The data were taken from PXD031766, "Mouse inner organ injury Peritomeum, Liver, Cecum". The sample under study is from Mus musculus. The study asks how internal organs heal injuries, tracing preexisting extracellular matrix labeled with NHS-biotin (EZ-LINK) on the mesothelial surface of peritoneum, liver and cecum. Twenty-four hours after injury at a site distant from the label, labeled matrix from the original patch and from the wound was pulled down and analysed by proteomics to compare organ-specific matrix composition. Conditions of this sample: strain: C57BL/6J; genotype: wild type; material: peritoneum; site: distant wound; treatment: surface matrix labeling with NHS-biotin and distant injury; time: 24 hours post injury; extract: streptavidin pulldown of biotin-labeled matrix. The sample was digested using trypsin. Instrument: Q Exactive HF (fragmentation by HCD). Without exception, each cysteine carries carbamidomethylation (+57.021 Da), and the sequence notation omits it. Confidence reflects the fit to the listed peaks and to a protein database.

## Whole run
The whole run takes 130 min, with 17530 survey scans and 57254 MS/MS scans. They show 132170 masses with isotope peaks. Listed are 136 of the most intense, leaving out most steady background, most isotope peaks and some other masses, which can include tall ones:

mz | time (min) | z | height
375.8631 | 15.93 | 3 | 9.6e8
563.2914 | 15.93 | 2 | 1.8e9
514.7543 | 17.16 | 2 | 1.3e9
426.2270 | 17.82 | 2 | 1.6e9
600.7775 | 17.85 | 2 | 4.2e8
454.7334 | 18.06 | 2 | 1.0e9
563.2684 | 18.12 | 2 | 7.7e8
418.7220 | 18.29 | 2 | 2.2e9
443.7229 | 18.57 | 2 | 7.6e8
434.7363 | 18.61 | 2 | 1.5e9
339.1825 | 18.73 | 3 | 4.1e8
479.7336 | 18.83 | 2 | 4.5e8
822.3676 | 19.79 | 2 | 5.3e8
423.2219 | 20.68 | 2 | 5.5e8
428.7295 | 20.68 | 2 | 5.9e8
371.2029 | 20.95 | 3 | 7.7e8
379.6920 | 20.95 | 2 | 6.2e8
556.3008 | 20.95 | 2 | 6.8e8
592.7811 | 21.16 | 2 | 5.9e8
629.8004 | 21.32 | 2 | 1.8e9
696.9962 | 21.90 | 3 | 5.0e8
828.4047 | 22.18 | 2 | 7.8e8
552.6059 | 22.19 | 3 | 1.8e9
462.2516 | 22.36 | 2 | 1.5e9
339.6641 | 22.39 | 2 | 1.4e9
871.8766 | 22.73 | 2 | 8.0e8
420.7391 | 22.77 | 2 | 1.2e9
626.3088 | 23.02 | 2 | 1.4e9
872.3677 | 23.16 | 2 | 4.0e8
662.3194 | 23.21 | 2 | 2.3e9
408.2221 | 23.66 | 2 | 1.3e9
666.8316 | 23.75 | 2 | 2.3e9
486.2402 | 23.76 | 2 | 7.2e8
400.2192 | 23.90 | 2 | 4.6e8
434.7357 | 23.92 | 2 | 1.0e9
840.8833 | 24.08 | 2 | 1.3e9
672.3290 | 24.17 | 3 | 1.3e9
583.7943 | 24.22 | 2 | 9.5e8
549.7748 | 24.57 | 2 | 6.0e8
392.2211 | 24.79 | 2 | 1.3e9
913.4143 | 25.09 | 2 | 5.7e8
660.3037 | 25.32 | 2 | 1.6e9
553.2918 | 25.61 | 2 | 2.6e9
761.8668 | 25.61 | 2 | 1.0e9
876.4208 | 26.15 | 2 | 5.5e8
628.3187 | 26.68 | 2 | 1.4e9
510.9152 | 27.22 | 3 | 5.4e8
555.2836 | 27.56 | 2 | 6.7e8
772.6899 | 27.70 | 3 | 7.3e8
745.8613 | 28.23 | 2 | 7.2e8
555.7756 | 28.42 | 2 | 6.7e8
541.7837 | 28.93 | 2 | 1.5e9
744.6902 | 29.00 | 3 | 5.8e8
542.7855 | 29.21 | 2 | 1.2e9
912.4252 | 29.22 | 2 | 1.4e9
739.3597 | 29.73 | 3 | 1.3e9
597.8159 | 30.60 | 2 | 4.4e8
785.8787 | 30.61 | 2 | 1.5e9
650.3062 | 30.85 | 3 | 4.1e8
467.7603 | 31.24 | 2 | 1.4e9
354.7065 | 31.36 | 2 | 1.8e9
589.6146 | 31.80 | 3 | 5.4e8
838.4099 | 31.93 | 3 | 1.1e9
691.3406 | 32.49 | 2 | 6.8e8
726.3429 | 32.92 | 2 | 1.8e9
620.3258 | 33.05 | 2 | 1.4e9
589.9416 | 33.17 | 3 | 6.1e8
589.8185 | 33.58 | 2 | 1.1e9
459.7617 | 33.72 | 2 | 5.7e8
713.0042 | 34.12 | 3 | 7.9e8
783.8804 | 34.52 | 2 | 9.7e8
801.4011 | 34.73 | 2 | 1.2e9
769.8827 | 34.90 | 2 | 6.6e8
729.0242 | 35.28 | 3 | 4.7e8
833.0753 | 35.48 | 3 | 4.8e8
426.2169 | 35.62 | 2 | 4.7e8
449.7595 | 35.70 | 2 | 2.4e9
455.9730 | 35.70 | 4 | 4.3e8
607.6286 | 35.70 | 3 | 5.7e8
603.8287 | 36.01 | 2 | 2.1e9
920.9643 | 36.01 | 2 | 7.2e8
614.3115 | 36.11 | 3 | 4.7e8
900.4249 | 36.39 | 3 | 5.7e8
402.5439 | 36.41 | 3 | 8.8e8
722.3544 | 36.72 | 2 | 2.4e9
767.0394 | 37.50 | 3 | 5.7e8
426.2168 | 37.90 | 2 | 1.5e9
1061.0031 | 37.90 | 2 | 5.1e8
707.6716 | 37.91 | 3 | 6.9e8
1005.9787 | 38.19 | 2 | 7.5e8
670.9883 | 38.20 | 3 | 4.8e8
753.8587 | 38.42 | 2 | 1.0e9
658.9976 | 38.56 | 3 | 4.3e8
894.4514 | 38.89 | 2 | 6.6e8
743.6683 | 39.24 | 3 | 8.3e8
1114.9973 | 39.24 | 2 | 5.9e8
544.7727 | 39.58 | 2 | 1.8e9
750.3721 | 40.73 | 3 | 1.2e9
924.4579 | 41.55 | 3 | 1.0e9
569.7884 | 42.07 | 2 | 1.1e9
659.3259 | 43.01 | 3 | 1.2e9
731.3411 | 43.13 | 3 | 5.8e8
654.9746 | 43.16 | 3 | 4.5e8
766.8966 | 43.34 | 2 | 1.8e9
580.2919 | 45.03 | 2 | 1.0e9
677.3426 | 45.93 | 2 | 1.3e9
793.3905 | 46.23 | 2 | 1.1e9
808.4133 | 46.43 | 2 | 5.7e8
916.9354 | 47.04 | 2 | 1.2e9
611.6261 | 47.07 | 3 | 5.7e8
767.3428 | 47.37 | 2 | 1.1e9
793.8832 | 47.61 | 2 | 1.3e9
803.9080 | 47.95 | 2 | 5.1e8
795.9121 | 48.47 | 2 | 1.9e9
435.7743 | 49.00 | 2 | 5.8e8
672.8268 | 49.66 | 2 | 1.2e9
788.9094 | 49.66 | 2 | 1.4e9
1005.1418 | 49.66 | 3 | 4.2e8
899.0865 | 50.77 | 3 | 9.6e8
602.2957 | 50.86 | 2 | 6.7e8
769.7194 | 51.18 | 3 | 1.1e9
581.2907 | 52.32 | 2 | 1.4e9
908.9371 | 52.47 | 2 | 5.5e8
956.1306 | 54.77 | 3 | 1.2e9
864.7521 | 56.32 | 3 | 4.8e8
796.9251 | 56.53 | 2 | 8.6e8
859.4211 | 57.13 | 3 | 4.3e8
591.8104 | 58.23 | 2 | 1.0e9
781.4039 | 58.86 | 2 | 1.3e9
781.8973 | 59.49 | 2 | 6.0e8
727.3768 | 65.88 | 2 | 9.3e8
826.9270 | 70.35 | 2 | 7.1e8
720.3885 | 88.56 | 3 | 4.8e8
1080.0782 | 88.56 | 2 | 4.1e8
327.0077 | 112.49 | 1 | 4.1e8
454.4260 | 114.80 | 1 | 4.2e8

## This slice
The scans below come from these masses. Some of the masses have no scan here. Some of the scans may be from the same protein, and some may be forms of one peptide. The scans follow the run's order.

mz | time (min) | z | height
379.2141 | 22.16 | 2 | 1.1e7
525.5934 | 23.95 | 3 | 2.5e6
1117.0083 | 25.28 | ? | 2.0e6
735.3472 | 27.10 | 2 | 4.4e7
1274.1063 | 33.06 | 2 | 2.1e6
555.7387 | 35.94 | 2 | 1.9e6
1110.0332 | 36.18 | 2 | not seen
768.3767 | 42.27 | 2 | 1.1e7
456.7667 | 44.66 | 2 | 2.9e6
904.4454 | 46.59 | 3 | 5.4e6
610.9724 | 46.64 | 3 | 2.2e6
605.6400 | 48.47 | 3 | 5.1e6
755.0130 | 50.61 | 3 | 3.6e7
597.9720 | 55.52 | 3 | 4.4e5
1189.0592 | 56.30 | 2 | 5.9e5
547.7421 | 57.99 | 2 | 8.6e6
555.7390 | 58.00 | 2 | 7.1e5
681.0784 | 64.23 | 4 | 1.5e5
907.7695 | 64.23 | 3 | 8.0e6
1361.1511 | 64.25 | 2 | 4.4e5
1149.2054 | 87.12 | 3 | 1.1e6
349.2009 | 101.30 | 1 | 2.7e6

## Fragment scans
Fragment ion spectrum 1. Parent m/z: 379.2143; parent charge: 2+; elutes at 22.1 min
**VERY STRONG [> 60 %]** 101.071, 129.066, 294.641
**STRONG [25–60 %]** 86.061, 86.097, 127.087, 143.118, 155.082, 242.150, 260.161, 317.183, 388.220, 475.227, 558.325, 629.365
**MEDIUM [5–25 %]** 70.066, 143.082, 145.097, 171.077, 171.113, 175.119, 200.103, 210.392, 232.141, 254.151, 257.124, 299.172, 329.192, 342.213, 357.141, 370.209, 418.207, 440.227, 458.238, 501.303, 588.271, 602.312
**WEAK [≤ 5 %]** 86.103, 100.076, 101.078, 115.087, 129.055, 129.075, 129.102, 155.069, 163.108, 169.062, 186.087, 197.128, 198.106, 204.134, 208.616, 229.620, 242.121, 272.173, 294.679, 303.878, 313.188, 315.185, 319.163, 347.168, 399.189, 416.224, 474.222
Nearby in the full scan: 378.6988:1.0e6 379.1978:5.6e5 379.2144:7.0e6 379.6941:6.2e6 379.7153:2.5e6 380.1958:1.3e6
Suggested sequence: GAAGIAGP[Oxidation]K
Estimated confidence: 75%
Protein: Collagen alpha-1(II) chain (Col2a1, P28481), if the peptide is right
Peak assignments: 260.161 -> y2, 317.183 -> y3, 388.220 -> y4, 501.303 -> y5, 558.325 -> y6, 629.365 -> y7, 315.185 -> y7^2, 129.066 -> b2, 200.103 -> b3, 257.124 -> b4, 370.209 -> b5, 129.102 -> y1-H2O, 242.150 -> y2-H2O, 299.172 -> y3-H2O, 101.071 -> a2, 342.213 -> a5, 115.087 -> internal AA-CO, 143.082 -> internal AA, 143.118 -> internal GI-CO, 171.077 -> internal GP[Oxidation], 171.113 -> internal GI, 313.188 -> internal AAGI, 70.066 -> P immonium, 86.097 -> L/I immonium

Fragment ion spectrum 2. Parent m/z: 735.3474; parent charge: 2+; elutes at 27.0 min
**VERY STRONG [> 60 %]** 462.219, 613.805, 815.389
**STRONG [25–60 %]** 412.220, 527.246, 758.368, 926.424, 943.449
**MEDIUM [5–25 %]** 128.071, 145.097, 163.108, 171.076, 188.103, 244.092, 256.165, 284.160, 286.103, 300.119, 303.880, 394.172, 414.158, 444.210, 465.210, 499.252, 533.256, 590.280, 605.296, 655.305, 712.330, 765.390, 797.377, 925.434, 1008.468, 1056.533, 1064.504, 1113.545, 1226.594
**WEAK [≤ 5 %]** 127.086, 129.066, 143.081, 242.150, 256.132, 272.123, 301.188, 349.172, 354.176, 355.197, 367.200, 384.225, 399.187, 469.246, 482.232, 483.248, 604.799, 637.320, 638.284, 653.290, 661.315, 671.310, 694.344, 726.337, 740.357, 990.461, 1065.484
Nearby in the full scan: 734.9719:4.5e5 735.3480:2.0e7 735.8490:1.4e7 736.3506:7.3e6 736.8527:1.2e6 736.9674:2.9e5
Suggested sequence: no reliable match

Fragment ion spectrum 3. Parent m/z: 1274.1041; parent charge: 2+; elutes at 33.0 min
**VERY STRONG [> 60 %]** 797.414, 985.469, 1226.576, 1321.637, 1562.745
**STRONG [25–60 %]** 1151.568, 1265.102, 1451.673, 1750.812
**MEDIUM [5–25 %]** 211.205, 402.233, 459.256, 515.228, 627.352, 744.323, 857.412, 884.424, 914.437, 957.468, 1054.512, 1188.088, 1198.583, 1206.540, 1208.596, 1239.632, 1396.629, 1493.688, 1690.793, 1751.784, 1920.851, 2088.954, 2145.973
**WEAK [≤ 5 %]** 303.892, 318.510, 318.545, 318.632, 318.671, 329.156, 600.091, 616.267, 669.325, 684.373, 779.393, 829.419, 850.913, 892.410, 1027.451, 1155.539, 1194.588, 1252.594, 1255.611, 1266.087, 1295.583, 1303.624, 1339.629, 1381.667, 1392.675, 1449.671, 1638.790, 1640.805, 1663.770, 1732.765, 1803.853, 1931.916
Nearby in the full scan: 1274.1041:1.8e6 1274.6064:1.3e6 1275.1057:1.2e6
Suggested sequence: GDRGETGALGAP[Oxidation]GAP[Oxidation]GPP[Oxidation]GSP[Oxidation]GPAGPTGK
Estimated confidence: 75%
Protein: Collagen alpha-1(II) chain (Col2a1, P28481), if the peptide is right
Peak assignments: 402.233 -> y4, 459.256 -> y5, 627.352 -> y7, 684.373 -> y8, 797.414 -> y9, 1054.512 -> y12, 1151.568 -> y13, 1208.596 -> y14, 1321.637 -> y15, 1392.675 -> y16, 1449.671 -> y17, 1562.745 -> y18, 1690.793 -> y20, 1803.853 -> y21, 1931.916 -> y23, 1188.088 -> y27^2, 329.156 -> b3, 515.228 -> b5, 616.267 -> b6, 744.323 -> b8, 857.412 -> b9, 914.437 -> b10, 985.469 -> b11, 1155.539 -> b13, 1226.576 -> b14, 1339.629 -> b15, 1396.629 -> b16, 1493.688 -> b17, 1663.770 -> b19, 1750.812 -> b20, 1920.851 -> b22, 2088.954 -> b24, 2145.973 -> b25, 779.393 -> y9-H2O, 1303.624 -> y15-H2O, 957.468 -> y23-H2O^2, 1732.765 -> b20-H2O, 829.419 -> a9, 1198.583 -> a14, 1265.102 -> precursor-H2O^2

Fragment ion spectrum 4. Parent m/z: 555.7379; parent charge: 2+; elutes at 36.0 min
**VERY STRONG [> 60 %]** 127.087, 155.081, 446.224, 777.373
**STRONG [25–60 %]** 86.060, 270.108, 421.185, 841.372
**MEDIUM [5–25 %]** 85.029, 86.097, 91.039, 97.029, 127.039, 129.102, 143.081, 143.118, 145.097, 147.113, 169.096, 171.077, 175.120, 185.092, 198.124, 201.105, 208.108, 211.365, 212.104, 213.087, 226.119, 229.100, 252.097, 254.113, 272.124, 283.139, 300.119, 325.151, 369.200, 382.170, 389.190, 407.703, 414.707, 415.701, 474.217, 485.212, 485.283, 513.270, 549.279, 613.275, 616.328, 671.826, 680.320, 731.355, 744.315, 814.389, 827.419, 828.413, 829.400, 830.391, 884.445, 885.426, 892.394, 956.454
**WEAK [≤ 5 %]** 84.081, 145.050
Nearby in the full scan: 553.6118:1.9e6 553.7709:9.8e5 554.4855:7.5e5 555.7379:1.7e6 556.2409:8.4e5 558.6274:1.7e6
Suggested sequence: GPDPMQYM[Oxidation]R
Estimated confidence: 99%
Protein: Collagen alpha-1(II) chain (Col2a1, P28481)
Peak assignments: 175.120 -> y1, 485.212 -> y3, 613.275 -> y4, 744.315 -> y5, 841.372 -> y6, 421.185 -> y6^2, 155.081 -> b2, 270.108 -> b3, 549.279 -> y4-CH4SO, 680.320 -> y5-CH4SO, 777.373 -> y6-CH4SO, 389.190 -> y6-CH4SO^2, 892.394 -> y7-CH4SO, 252.097 -> b3-H2O, 127.087 -> a2

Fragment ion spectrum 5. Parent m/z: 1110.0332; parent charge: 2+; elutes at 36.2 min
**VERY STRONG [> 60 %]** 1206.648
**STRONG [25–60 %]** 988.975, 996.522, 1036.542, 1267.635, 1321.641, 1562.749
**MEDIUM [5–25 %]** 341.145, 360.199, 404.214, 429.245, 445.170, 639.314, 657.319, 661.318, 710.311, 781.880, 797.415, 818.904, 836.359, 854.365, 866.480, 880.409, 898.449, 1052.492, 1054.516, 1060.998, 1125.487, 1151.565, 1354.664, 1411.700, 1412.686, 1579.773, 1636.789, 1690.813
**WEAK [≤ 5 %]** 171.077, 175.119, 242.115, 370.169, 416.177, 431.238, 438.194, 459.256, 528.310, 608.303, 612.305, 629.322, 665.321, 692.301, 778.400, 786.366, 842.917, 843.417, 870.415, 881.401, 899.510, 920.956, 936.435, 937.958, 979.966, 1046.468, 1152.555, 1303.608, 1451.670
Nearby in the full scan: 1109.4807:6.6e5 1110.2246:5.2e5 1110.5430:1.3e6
Suggested sequence: GETGALGAP[Oxidation]GAP[Oxidation]GPP[Oxidation]GSP[Oxidation]GPAGPTGK
Estimated confidence: 35%
Protein: Collagen alpha-1(II) chain (Col2a1, P28481), if the peptide is right
Peak assignments: 459.256 -> y5, 797.415 -> y9, 1054.516 -> y12, 1151.565 -> y13, 1321.641 -> y15, 661.318 -> y15^2, 1562.749 -> y18, 781.880 -> y18^2, 1690.813 -> y20, 937.958 -> y22^2, 416.177 -> b5, 657.319 -> b8, 1303.608 -> y15-H2O, 639.314 -> b8-H2O, 880.409 -> b11-H2O, 629.322 -> a8, 242.115 -> internal GAP[Oxidation]

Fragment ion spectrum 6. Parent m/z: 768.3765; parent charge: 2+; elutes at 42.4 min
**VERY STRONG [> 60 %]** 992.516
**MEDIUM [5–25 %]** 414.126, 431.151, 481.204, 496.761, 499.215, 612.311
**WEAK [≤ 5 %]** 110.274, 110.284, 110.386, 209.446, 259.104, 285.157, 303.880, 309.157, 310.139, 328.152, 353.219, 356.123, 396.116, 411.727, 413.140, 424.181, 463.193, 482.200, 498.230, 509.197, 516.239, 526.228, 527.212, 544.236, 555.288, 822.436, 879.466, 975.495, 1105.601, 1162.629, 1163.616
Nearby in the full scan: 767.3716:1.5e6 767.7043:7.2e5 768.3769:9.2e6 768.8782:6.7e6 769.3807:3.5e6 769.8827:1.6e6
Suggested sequence: DGSNGIP[Oxidation]GPIGPP[Oxidation]GP[Oxidation]R
Estimated confidence: 20%
Lower-ranked matches: DGSNGIP[Oxidation]GPIGP[Oxidation]P[Oxidation]GPR (confidence 20%)
Protein: Collagen alpha-1(II) chain (Col2a1, P28481), if the peptide is right
Peak assignments, assuming the first: 555.288 -> y5, 612.311 -> y6, 411.727 -> y8^2, 879.466 -> y9, 992.516 -> y10, 496.761 -> y10^2, 1105.601 -> y11, 1162.629 -> y12, 431.151 -> b5, 544.236 -> b6, 975.495 -> y10-NH3, 356.123 -> b4-H2O, 413.140 -> b5-H2O, 414.126 -> b5-NH3, 526.228 -> b6-H2O, 527.212 -> b6-NH3, 516.239 -> a6, 259.104 -> internal GSN, 285.157 -> internal NGI

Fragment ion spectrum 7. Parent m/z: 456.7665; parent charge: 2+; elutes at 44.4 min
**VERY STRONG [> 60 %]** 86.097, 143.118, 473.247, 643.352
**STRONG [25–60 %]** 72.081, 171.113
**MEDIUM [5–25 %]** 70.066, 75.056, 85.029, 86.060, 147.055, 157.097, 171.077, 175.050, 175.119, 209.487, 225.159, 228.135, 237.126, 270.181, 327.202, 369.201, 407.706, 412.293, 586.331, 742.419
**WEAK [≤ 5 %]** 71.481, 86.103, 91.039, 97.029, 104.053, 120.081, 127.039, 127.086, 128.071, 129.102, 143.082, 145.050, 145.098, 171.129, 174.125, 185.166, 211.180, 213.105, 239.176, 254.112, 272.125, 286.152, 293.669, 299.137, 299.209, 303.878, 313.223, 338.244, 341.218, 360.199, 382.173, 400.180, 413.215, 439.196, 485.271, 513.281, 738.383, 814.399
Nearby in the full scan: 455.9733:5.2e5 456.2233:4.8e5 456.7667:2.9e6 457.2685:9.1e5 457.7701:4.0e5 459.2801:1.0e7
Suggested sequence: GIVGLP[Oxidation]GQR
Estimated confidence: 90%
Protein: Collagen alpha-1(II) chain (Col2a1, P28481)
Peak assignments: 175.119 -> y1, 360.199 -> y3, 473.247 -> y4, 237.126 -> y4^2, 586.331 -> y5, 293.669 -> y5^2, 643.352 -> y6, 742.419 -> y7, 171.113 -> b2, 270.181 -> b3, 327.202 -> b4, 286.152 -> y2-NH3, 143.118 -> a2, 299.209 -> a4, 129.102 -> internal VG-CO, 143.082 -> internal P[Oxidation]G-CO, 157.097 -> internal VG, 171.077 -> internal P[Oxidation]G, 299.137 -> internal P[Oxidation]GQ, 70.066 -> P immonium, 72.081 -> V immonium, 86.097 -> L/I immonium

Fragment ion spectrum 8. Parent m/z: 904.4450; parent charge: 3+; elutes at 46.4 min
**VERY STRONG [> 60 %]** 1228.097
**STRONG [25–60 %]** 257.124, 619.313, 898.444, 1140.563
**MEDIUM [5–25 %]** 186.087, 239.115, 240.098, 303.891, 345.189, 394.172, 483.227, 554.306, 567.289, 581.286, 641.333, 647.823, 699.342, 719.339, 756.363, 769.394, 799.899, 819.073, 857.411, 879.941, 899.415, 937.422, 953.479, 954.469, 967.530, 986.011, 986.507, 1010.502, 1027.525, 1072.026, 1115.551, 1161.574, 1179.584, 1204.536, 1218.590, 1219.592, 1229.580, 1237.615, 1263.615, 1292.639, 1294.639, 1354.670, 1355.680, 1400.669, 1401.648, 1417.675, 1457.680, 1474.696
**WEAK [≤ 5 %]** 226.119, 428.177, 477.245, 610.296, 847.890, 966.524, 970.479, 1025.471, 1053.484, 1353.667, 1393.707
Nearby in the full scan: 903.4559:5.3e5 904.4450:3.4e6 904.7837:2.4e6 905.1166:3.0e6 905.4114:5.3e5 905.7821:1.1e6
Suggested sequence: QGAPGASGDRGPP[Oxidation]GPVGPP[Oxidation]GLTGPAGEP[Oxidation]GR
Estimated confidence: 65%
Protein: Collagen alpha-1(II) chain (Col2a1, P28481), if the peptide is right
Peak assignments: 345.189 -> y3, 699.342 -> y7, 756.363 -> y8, 857.411 -> y9, 1027.525 -> y11, 1140.563 -> y12, 1237.615 -> y13, 619.313 -> y13^2, 1294.639 -> y14, 647.823 -> y14^2, 1393.707 -> y15, 986.011 -> y21^2, 1072.026 -> y23^2, 1115.551 -> y24^2, 1179.584 -> y26^2, 1228.097 -> y27^2, 819.073 -> y27^3, 1263.615 -> y28^2, 186.087 -> b2, 257.124 -> b3, 1417.675 -> b16, 1474.696 -> b17, 953.479 -> y10-NH3, 477.245 -> y10-NH3^2, 1010.502 -> y11-NH3, 1219.592 -> y13-H2O, 239.115 -> b3-H2O, 240.098 -> b3-NH3, 394.172 -> b5-NH3, 937.422 -> b11-NH3, 1204.536 -> b14-NH3, 1400.669 -> b16-NH3, 1457.680 -> b17-NH3, 898.444 -> precursor-H2O^3, 226.119 -> internal GAP, 986.507 -> y21^2 M+1

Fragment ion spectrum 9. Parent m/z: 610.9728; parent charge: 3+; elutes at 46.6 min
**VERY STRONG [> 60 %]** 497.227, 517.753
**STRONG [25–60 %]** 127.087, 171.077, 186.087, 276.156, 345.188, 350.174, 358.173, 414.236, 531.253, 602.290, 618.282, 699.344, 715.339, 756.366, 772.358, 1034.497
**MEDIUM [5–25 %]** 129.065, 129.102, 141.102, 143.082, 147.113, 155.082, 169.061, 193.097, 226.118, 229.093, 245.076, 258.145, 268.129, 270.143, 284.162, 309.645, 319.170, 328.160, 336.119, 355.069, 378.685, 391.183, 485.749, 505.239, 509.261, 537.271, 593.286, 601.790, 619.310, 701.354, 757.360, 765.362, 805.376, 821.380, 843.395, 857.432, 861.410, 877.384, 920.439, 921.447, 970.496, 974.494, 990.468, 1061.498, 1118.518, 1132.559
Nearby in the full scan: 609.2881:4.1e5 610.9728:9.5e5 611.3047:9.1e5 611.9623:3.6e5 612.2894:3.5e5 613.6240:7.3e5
Suggested sequence: GPP[Oxidation]GP[Oxidation]VGPP[Oxidation]GLTGPAGEP[Oxidation]GR
Estimated confidence: 50%
Lower-ranked matches: GP[Oxidation]P[Oxidation]GPVGPP[Oxidation]GLTGPAGEP[Oxidation]GR (confidence 15%)
Protein: Collagen alpha-1(II) chain (Col2a1, P28481), if the peptide is right
Peak assignments, assuming the first: 345.188 -> y3, 531.253 -> y5, 602.290 -> y6, 699.344 -> y7, 350.174 -> y7^2, 756.366 -> y8, 378.685 -> y8^2, 970.496 -> y10, 485.749 -> y10^2, 619.310 -> y13^2, 155.082 -> b2, 268.129 -> b3, 537.271 -> b6, 861.410 -> b10, 974.494 -> b11, 1132.559 -> b13, 328.160 -> y3-NH3, 843.395 -> b10-H2O, 127.087 -> a2, 226.118 -> internal GPA, 270.143 -> internal GP[Oxidation]V, 284.162 -> internal P[Oxidation]GL

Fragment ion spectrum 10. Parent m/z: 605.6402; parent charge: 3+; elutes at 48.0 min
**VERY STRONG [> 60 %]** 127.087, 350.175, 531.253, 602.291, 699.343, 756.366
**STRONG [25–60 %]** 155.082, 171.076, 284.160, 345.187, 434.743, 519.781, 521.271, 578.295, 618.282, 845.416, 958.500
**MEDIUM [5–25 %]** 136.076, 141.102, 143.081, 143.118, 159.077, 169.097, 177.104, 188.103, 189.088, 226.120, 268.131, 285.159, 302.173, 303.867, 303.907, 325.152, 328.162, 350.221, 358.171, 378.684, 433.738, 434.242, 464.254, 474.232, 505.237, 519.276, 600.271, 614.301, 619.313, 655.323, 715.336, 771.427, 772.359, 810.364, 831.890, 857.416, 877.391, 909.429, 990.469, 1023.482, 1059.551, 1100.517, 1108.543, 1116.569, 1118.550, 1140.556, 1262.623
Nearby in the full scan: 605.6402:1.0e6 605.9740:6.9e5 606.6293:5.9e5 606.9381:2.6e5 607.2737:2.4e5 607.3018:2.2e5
Suggested sequence: GPP[Oxidation]GPVGPP[Oxidation]GLTGPAGEP[Oxidation]GR
Estimated confidence: 65%
Lower-ranked matches: GP[Oxidation]PGPVGPP[Oxidation]GLTGPAGEP[Oxidation]GR (confidence 5%)
Protein: Collagen alpha-1(II) chain (Col2a1, P28481), if the peptide is right
Peak assignments, assuming the first: 345.187 -> y3, 474.232 -> y4, 531.253 -> y5, 602.291 -> y6, 699.343 -> y7, 350.175 -> y7^2, 756.366 -> y8, 378.684 -> y8^2, 857.416 -> y9, 619.313 -> y13^2, 155.082 -> b2, 268.131 -> b3, 325.152 -> b4, 521.271 -> b6, 578.295 -> b7, 845.416 -> b10, 958.500 -> b11, 1059.551 -> b12, 1116.569 -> b13, 328.162 -> y3-NH3, 127.087 -> a2, 141.102 -> internal PA-CO, 143.081 -> internal P[Oxidation]G-CO, 159.077 -> internal TG, 169.097 -> internal PA, 171.076 -> internal P[Oxidation]G, 226.120 -> internal GPA, 284.160 -> internal P[Oxidation]GL, 464.254 -> internal PP[Oxidation]GPV

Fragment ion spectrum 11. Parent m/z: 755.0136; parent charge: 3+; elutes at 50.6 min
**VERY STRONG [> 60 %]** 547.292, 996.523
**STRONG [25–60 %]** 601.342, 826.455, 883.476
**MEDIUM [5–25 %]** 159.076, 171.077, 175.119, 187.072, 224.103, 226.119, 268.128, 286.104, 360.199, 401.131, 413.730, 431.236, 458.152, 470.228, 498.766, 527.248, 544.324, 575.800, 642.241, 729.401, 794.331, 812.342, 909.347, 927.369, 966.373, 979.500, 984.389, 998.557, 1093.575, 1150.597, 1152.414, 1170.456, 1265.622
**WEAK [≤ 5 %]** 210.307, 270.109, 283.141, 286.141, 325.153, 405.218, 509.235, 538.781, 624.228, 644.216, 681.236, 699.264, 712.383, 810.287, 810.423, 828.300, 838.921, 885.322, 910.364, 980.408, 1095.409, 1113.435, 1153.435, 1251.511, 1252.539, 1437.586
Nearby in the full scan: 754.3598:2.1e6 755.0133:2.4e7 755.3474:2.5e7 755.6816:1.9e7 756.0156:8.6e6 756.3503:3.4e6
Suggested sequence: GEP[Oxidation]GDDGPSGLDGPP[Oxidation]GPQGLAGQR
Estimated confidence: 70%
Protein: Collagen alpha-1(II) chain (Col2a1, P28481), if the peptide is right
Peak assignments: 175.119 -> y1, 360.199 -> y3, 431.236 -> y4, 544.324 -> y5, 601.342 -> y6, 729.401 -> y7, 826.455 -> y8, 413.730 -> y8^2, 883.476 -> y9, 996.523 -> y10, 498.766 -> y10^2, 1093.575 -> y11, 547.292 -> y11^2, 1150.597 -> y12, 575.800 -> y12^2, 1265.622 -> y13, 838.921 -> y18^2, 187.072 -> b2, 644.216 -> b7, 828.300 -> b9, 885.322 -> b10, 1113.435 -> b12, 1170.456 -> b13, 1437.586 -> b16, 405.218 -> y8-NH3^2, 979.500 -> y10-NH3, 538.781 -> y11-NH3^2, 810.287 -> b9-H2O, 159.076 -> a2, 171.077 -> internal P[Oxidation]G, 226.119 -> internal PQ, 268.128 -> internal GPP[Oxidation], 270.109 -> internal DGP, 283.141 -> internal GPQ, 286.104 -> internal P[Oxidation]GD, 286.141 -> internal GLD, 325.153 -> internal GPP[Oxidation]G, 401.131 -> internal P[Oxidation]GDD, 458.152 -> internal P[Oxidation]GDDG, 470.228 -> internal PSGLD, 527.248 -> internal PSGLDG

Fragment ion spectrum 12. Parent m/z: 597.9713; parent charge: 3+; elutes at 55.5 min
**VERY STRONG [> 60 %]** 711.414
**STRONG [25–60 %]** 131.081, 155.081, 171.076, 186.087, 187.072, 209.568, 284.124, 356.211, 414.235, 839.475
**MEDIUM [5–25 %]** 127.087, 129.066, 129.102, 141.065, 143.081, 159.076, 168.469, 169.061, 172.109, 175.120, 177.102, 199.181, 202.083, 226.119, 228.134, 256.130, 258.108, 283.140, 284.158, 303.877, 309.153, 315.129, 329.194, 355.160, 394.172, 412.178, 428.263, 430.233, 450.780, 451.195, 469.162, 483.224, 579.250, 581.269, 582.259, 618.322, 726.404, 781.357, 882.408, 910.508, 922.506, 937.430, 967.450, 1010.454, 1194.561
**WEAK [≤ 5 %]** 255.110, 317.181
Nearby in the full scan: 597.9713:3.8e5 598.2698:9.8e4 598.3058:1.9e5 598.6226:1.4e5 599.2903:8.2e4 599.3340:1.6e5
Suggested sequence: QGDQGIPGEAGAP[Oxidation]GLVGPR
Estimated confidence: 70%
Protein: Collagen alpha-1(II) chain (Col2a1, P28481), if the peptide is right
Peak assignments: 175.120 -> y1, 329.194 -> y3, 428.263 -> y4, 711.414 -> y7, 356.211 -> y7^2, 839.475 -> y9, 910.508 -> y10, 186.087 -> b2, 882.408 -> b9, 1010.454 -> b11, 169.061 -> b2-NH3, 469.162 -> b5-NH3, 581.269 -> b6-H2O, 582.259 -> b6-NH3, 258.108 -> internal GEA, 284.124 -> internal PGE, 315.129 -> internal GEAG, 355.160 -> internal PGEA, 483.224 -> internal PGEAGA

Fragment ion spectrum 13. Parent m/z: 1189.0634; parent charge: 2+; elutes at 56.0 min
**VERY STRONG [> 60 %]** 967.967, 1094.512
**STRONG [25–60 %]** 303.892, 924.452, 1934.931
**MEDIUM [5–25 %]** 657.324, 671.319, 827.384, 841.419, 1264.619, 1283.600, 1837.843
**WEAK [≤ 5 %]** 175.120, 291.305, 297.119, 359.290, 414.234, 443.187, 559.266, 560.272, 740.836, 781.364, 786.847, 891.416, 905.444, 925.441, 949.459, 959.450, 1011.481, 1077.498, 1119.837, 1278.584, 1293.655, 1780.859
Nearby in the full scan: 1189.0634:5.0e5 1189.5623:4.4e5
Suggested sequence: GEQGAPGPSGFQGLP[Oxidation]GPP[Oxidation]GPP[Oxidation]GEGGK
Estimated confidence: 40%
Protein: Collagen alpha-1(II) chain (Col2a1, P28481), if the peptide is right
Peak assignments: 560.272 -> y6, 657.324 -> y7, 827.384 -> y9, 924.452 -> y10, 1094.512 -> y12, 1264.619 -> y14, 1780.859 -> y19, 1837.843 -> y20, 1934.931 -> y21, 967.967 -> y21^2, 443.187 -> b5, 1283.600 -> b14, 1077.498 -> y12-NH3, 959.450 -> y21-NH3^2, 297.119 -> b3-H2O

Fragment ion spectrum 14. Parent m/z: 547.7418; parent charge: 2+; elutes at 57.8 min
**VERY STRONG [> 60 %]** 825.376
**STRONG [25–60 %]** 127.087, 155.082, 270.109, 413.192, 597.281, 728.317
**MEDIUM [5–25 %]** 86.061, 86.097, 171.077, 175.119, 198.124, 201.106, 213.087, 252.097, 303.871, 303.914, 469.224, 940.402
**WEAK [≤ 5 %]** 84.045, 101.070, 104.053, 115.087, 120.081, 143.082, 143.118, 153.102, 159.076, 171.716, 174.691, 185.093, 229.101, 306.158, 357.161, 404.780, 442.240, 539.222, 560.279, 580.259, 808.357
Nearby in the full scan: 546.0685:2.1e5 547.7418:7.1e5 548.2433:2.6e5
Against scan 4, this peptide measures about 15.99 Da lighter. Shared peaks include scan 4's b2, b3 and y1. Moved by the same mass, divided by the ion's charge: that scan's y3 to 469.224, y4 to 597.281, y5 to 728.317, y6 to 825.376, y6^2 to 413.192.
Suggested sequence: GPDPMQYMR
Estimated confidence: 99%
Protein: Collagen alpha-1(II) chain (Col2a1, P28481)
Peak assignments: 175.119 -> y1, 306.158 -> y2, 469.224 -> y3, 597.281 -> y4, 728.317 -> y5, 825.376 -> y6, 413.192 -> y6^2, 940.402 -> y7, 155.082 -> b2, 270.109 -> b3, 580.259 -> y4-NH3, 252.097 -> b3-H2O, 127.087 -> a2, 185.093 -> internal PD-CO, 201.106 -> internal PM-CO, 213.087 -> internal PD, 229.101 -> internal PM, 357.161 -> internal PMQ, 84.045 -> Q-NH3 immonium, 101.070 -> Q immonium, 104.053 -> M immonium

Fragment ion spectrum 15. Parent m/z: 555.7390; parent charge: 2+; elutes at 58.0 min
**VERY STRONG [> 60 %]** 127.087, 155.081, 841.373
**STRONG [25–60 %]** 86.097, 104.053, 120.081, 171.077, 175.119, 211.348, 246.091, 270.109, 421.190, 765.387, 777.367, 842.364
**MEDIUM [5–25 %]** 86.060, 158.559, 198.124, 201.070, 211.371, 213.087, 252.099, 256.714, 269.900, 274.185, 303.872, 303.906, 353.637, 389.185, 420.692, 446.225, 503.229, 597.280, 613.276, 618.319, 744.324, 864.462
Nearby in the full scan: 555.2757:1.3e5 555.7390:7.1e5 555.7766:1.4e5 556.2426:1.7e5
The same precursor as scan 4, but 22 min later. Recurring here: scan 4's b2, b3, y1, y4, y5, y6 and y6^2.
Suggested sequence: GPDPMQYM[Oxidation]R
Estimated confidence: 90%
Lower-ranked matches: GPDPM[Oxidation]QYMR (confidence 10%)
Protein: Collagen alpha-1(II) chain (Col2a1, P28481)
Peak assignments, assuming the first: 175.119 -> y1, 613.276 -> y4, 744.324 -> y5, 841.373 -> y6, 421.190 -> y6^2, 155.081 -> b2, 270.109 -> b3, 252.099 -> b3-H2O, 127.087 -> a2, 213.087 -> internal PD, 104.053 -> M immonium

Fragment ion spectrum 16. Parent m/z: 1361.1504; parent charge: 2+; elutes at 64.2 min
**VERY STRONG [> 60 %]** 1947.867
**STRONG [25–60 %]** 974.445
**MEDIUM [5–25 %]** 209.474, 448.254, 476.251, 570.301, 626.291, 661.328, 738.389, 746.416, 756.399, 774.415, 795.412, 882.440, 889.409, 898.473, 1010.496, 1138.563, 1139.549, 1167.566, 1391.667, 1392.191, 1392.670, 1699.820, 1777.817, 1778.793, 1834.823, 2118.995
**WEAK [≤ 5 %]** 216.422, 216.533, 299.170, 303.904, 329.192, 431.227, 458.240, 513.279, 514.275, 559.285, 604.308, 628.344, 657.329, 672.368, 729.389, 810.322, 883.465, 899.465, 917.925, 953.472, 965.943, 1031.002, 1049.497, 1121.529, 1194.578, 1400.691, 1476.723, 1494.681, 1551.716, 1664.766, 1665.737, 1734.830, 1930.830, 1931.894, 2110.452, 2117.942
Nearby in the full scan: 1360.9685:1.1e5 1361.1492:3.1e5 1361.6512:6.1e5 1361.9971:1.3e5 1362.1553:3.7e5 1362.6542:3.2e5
Suggested sequence: GFTGLQGLP[Oxidation]GP[Oxidation]P[Oxidation]GPSGDQGASGPAGPSGPR
Estimated confidence: 90%
Protein: Collagen alpha-1(II) chain (Col2a1, P28481)
Peak assignments: 329.192 -> y3, 513.279 -> y5, 570.301 -> y6, 738.389 -> y8, 795.412 -> y9, 882.440 -> y10, 953.472 -> y11, 1010.496 -> y12, 1138.563 -> y13, 1494.681 -> y17, 1551.716 -> y18, 1664.766 -> y19, 1777.817 -> y20, 889.409 -> y20^2, 1834.823 -> y21, 917.925 -> y21^2, 1947.867 -> y22, 974.445 -> y22^2, 1031.002 -> y23^2, 476.251 -> b5, 604.308 -> b6, 661.328 -> b7, 774.415 -> b8, 1121.529 -> y13-NH3, 1930.830 -> y22-NH3, 965.943 -> y22-NH3^2, 458.240 -> b5-H2O, 756.399 -> b8-H2O, 448.254 -> a5, 746.416 -> a8, 299.170 -> internal GLQ

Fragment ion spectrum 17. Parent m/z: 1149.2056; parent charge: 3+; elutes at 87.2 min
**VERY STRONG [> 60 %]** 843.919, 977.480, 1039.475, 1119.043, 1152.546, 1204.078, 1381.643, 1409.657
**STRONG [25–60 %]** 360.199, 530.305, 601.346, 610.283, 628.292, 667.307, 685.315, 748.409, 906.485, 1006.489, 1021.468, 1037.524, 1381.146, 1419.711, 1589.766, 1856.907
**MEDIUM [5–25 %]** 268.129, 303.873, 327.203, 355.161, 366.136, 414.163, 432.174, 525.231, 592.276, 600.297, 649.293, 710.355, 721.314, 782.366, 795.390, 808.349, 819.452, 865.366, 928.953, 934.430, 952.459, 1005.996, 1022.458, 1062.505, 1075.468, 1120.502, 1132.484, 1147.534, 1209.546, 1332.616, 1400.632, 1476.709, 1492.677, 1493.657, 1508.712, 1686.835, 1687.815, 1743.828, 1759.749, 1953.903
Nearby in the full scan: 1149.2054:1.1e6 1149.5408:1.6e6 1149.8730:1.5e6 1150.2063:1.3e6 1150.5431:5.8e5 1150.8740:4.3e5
Suggested sequence: SGETGPVGPP[Oxidation]GSP[Oxidation]GP[Oxidation]P[Oxidation]GPP[Oxidation]GPP[Oxidation]GPGIDMSAFAGLGQR
Estimated confidence: 70%
Protein: Collagen alpha-1(II) chain (Col2a1, P28481), if the peptide is right
Peak assignments: 360.199 -> y3, 530.305 -> y5, 601.346 -> y6, 748.409 -> y7, 819.452 -> y8, 906.485 -> y9, 1037.524 -> y10, 1152.546 -> y11, 1419.711 -> y14, 710.355 -> y14^2, 1476.709 -> y15, 1589.766 -> y16, 795.390 -> y16^2, 1686.835 -> y17, 843.919 -> y17^2, 1743.828 -> y18, 1856.907 -> y19, 928.953 -> y19^2, 977.480 -> y20^2, 1005.996 -> y21^2, 1062.505 -> y22^2, 1119.043 -> y23^2, 1147.534 -> y24^2, 1204.078 -> y25^2, 1332.616 -> y28^2, 1381.146 -> y29^2, 1409.657 -> y30^2, 432.174 -> b5, 628.292 -> b7, 685.315 -> b8, 782.366 -> b9, 1039.475 -> b12, 1209.546 -> b14, 1492.677 -> b17, 1759.749 -> b20, 1400.632 -> y30-H2O^2, 414.163 -> b5-H2O, 610.283 -> b7-H2O, 667.307 -> b8-H2O, 934.430 -> b11-H2O, 1021.468 -> b12-H2O, 600.297 -> a7, 268.129 -> internal GPP[Oxidation], 355.161 -> internal PP[Oxidation]GS, 525.231 -> internal PP[Oxidation]GSP[Oxidation]G, 1006.489 -> y21^2 M+1, 1381.643 -> y29^2 M+1

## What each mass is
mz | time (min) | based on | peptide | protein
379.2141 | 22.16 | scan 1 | GAAGIAGP[Oxidation]K (uncertain) | Col2a1, if the peptide is right
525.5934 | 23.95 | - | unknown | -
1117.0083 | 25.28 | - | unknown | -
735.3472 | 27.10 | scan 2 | unknown | -
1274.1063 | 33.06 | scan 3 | GDRGETGALGAP[Oxidation]GAP[Oxidation]GPP[Oxidation]GSP[Oxidation]GPAGPTGK (uncertain) | Col2a1, if the peptide is right
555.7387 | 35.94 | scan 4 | GPDPMQYM[Oxidation]R | Col2a1
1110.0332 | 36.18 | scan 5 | GETGALGAP[Oxidation]GAP[Oxidation]GPP[Oxidation]GSP[Oxidation]GPAGPTGK (only a guess) | Col2a1, if the peptide is right
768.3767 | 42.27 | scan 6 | DGSNGIP[Oxidation]GPIGPP[Oxidation]GP[Oxidation]R (only a guess) | Col2a1, if the peptide is right
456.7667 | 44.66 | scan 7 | GIVGLP[Oxidation]GQR | Col2a1
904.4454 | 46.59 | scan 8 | QGAPGASGDRGPP[Oxidation]GPVGPP[Oxidation]GLTGPAGEP[Oxidation]GR (uncertain) | Col2a1, if the peptide is right
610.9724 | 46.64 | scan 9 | GPP[Oxidation]GP[Oxidation]VGPP[Oxidation]GLTGPAGEP[Oxidation]GR (only a guess) | Col2a1, if the peptide is right
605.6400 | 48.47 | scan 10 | GPP[Oxidation]GPVGPP[Oxidation]GLTGPAGEP[Oxidation]GR (uncertain) | Col2a1, if the peptide is right
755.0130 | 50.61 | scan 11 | GEP[Oxidation]GDDGPSGLDGPP[Oxidation]GPQGLAGQR (uncertain) | Col2a1, if the peptide is right
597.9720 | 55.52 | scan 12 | QGDQGIPGEAGAP[Oxidation]GLVGPR (uncertain) | Col2a1, if the peptide is right
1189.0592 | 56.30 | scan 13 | GEQGAPGPSGFQGLP[Oxidation]GPP[Oxidation]GPP[Oxidation]GEGGK (only a guess) | Col2a1, if the peptide is right
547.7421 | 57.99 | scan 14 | GPDPMQYMR | Col2a1
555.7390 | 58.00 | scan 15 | GPDPMQYM[Oxidation]R (site uncertain) | Col2a1
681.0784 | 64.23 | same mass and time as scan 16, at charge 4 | GFTGLQGLP[Oxidation]GP[Oxidation]P[Oxidation]GPSGDQGASGPAGPSGPR | Col2a1
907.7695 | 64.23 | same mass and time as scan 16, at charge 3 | GFTGLQGLP[Oxidation]GP[Oxidation]P[Oxidation]GPSGDQGASGPAGPSGPR | Col2a1
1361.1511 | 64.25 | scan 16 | GFTGLQGLP[Oxidation]GP[Oxidation]P[Oxidation]GPSGDQGASGPAGPSGPR | Col2a1
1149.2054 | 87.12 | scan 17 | SGETGPVGPP[Oxidation]GSP[Oxidation]GP[Oxidation]P[Oxidation]GPP[Oxidation]GPP[Oxidation]GPGIDMSAFAGLGQR (uncertain) | Col2a1, if the peptide is right
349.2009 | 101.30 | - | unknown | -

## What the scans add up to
- Scans 4, 7, 14, 15 and 16: 3 peptides of Collagen alpha-1(II) chain (Col2a1, P28481). These scans cover residues 981-989, 1134-1163 and 1232-1240 of its 1487 residues. Scans 1, 3, 5, 6, 8, 9, 10, 11, 12, 13 and 17 may belong here too.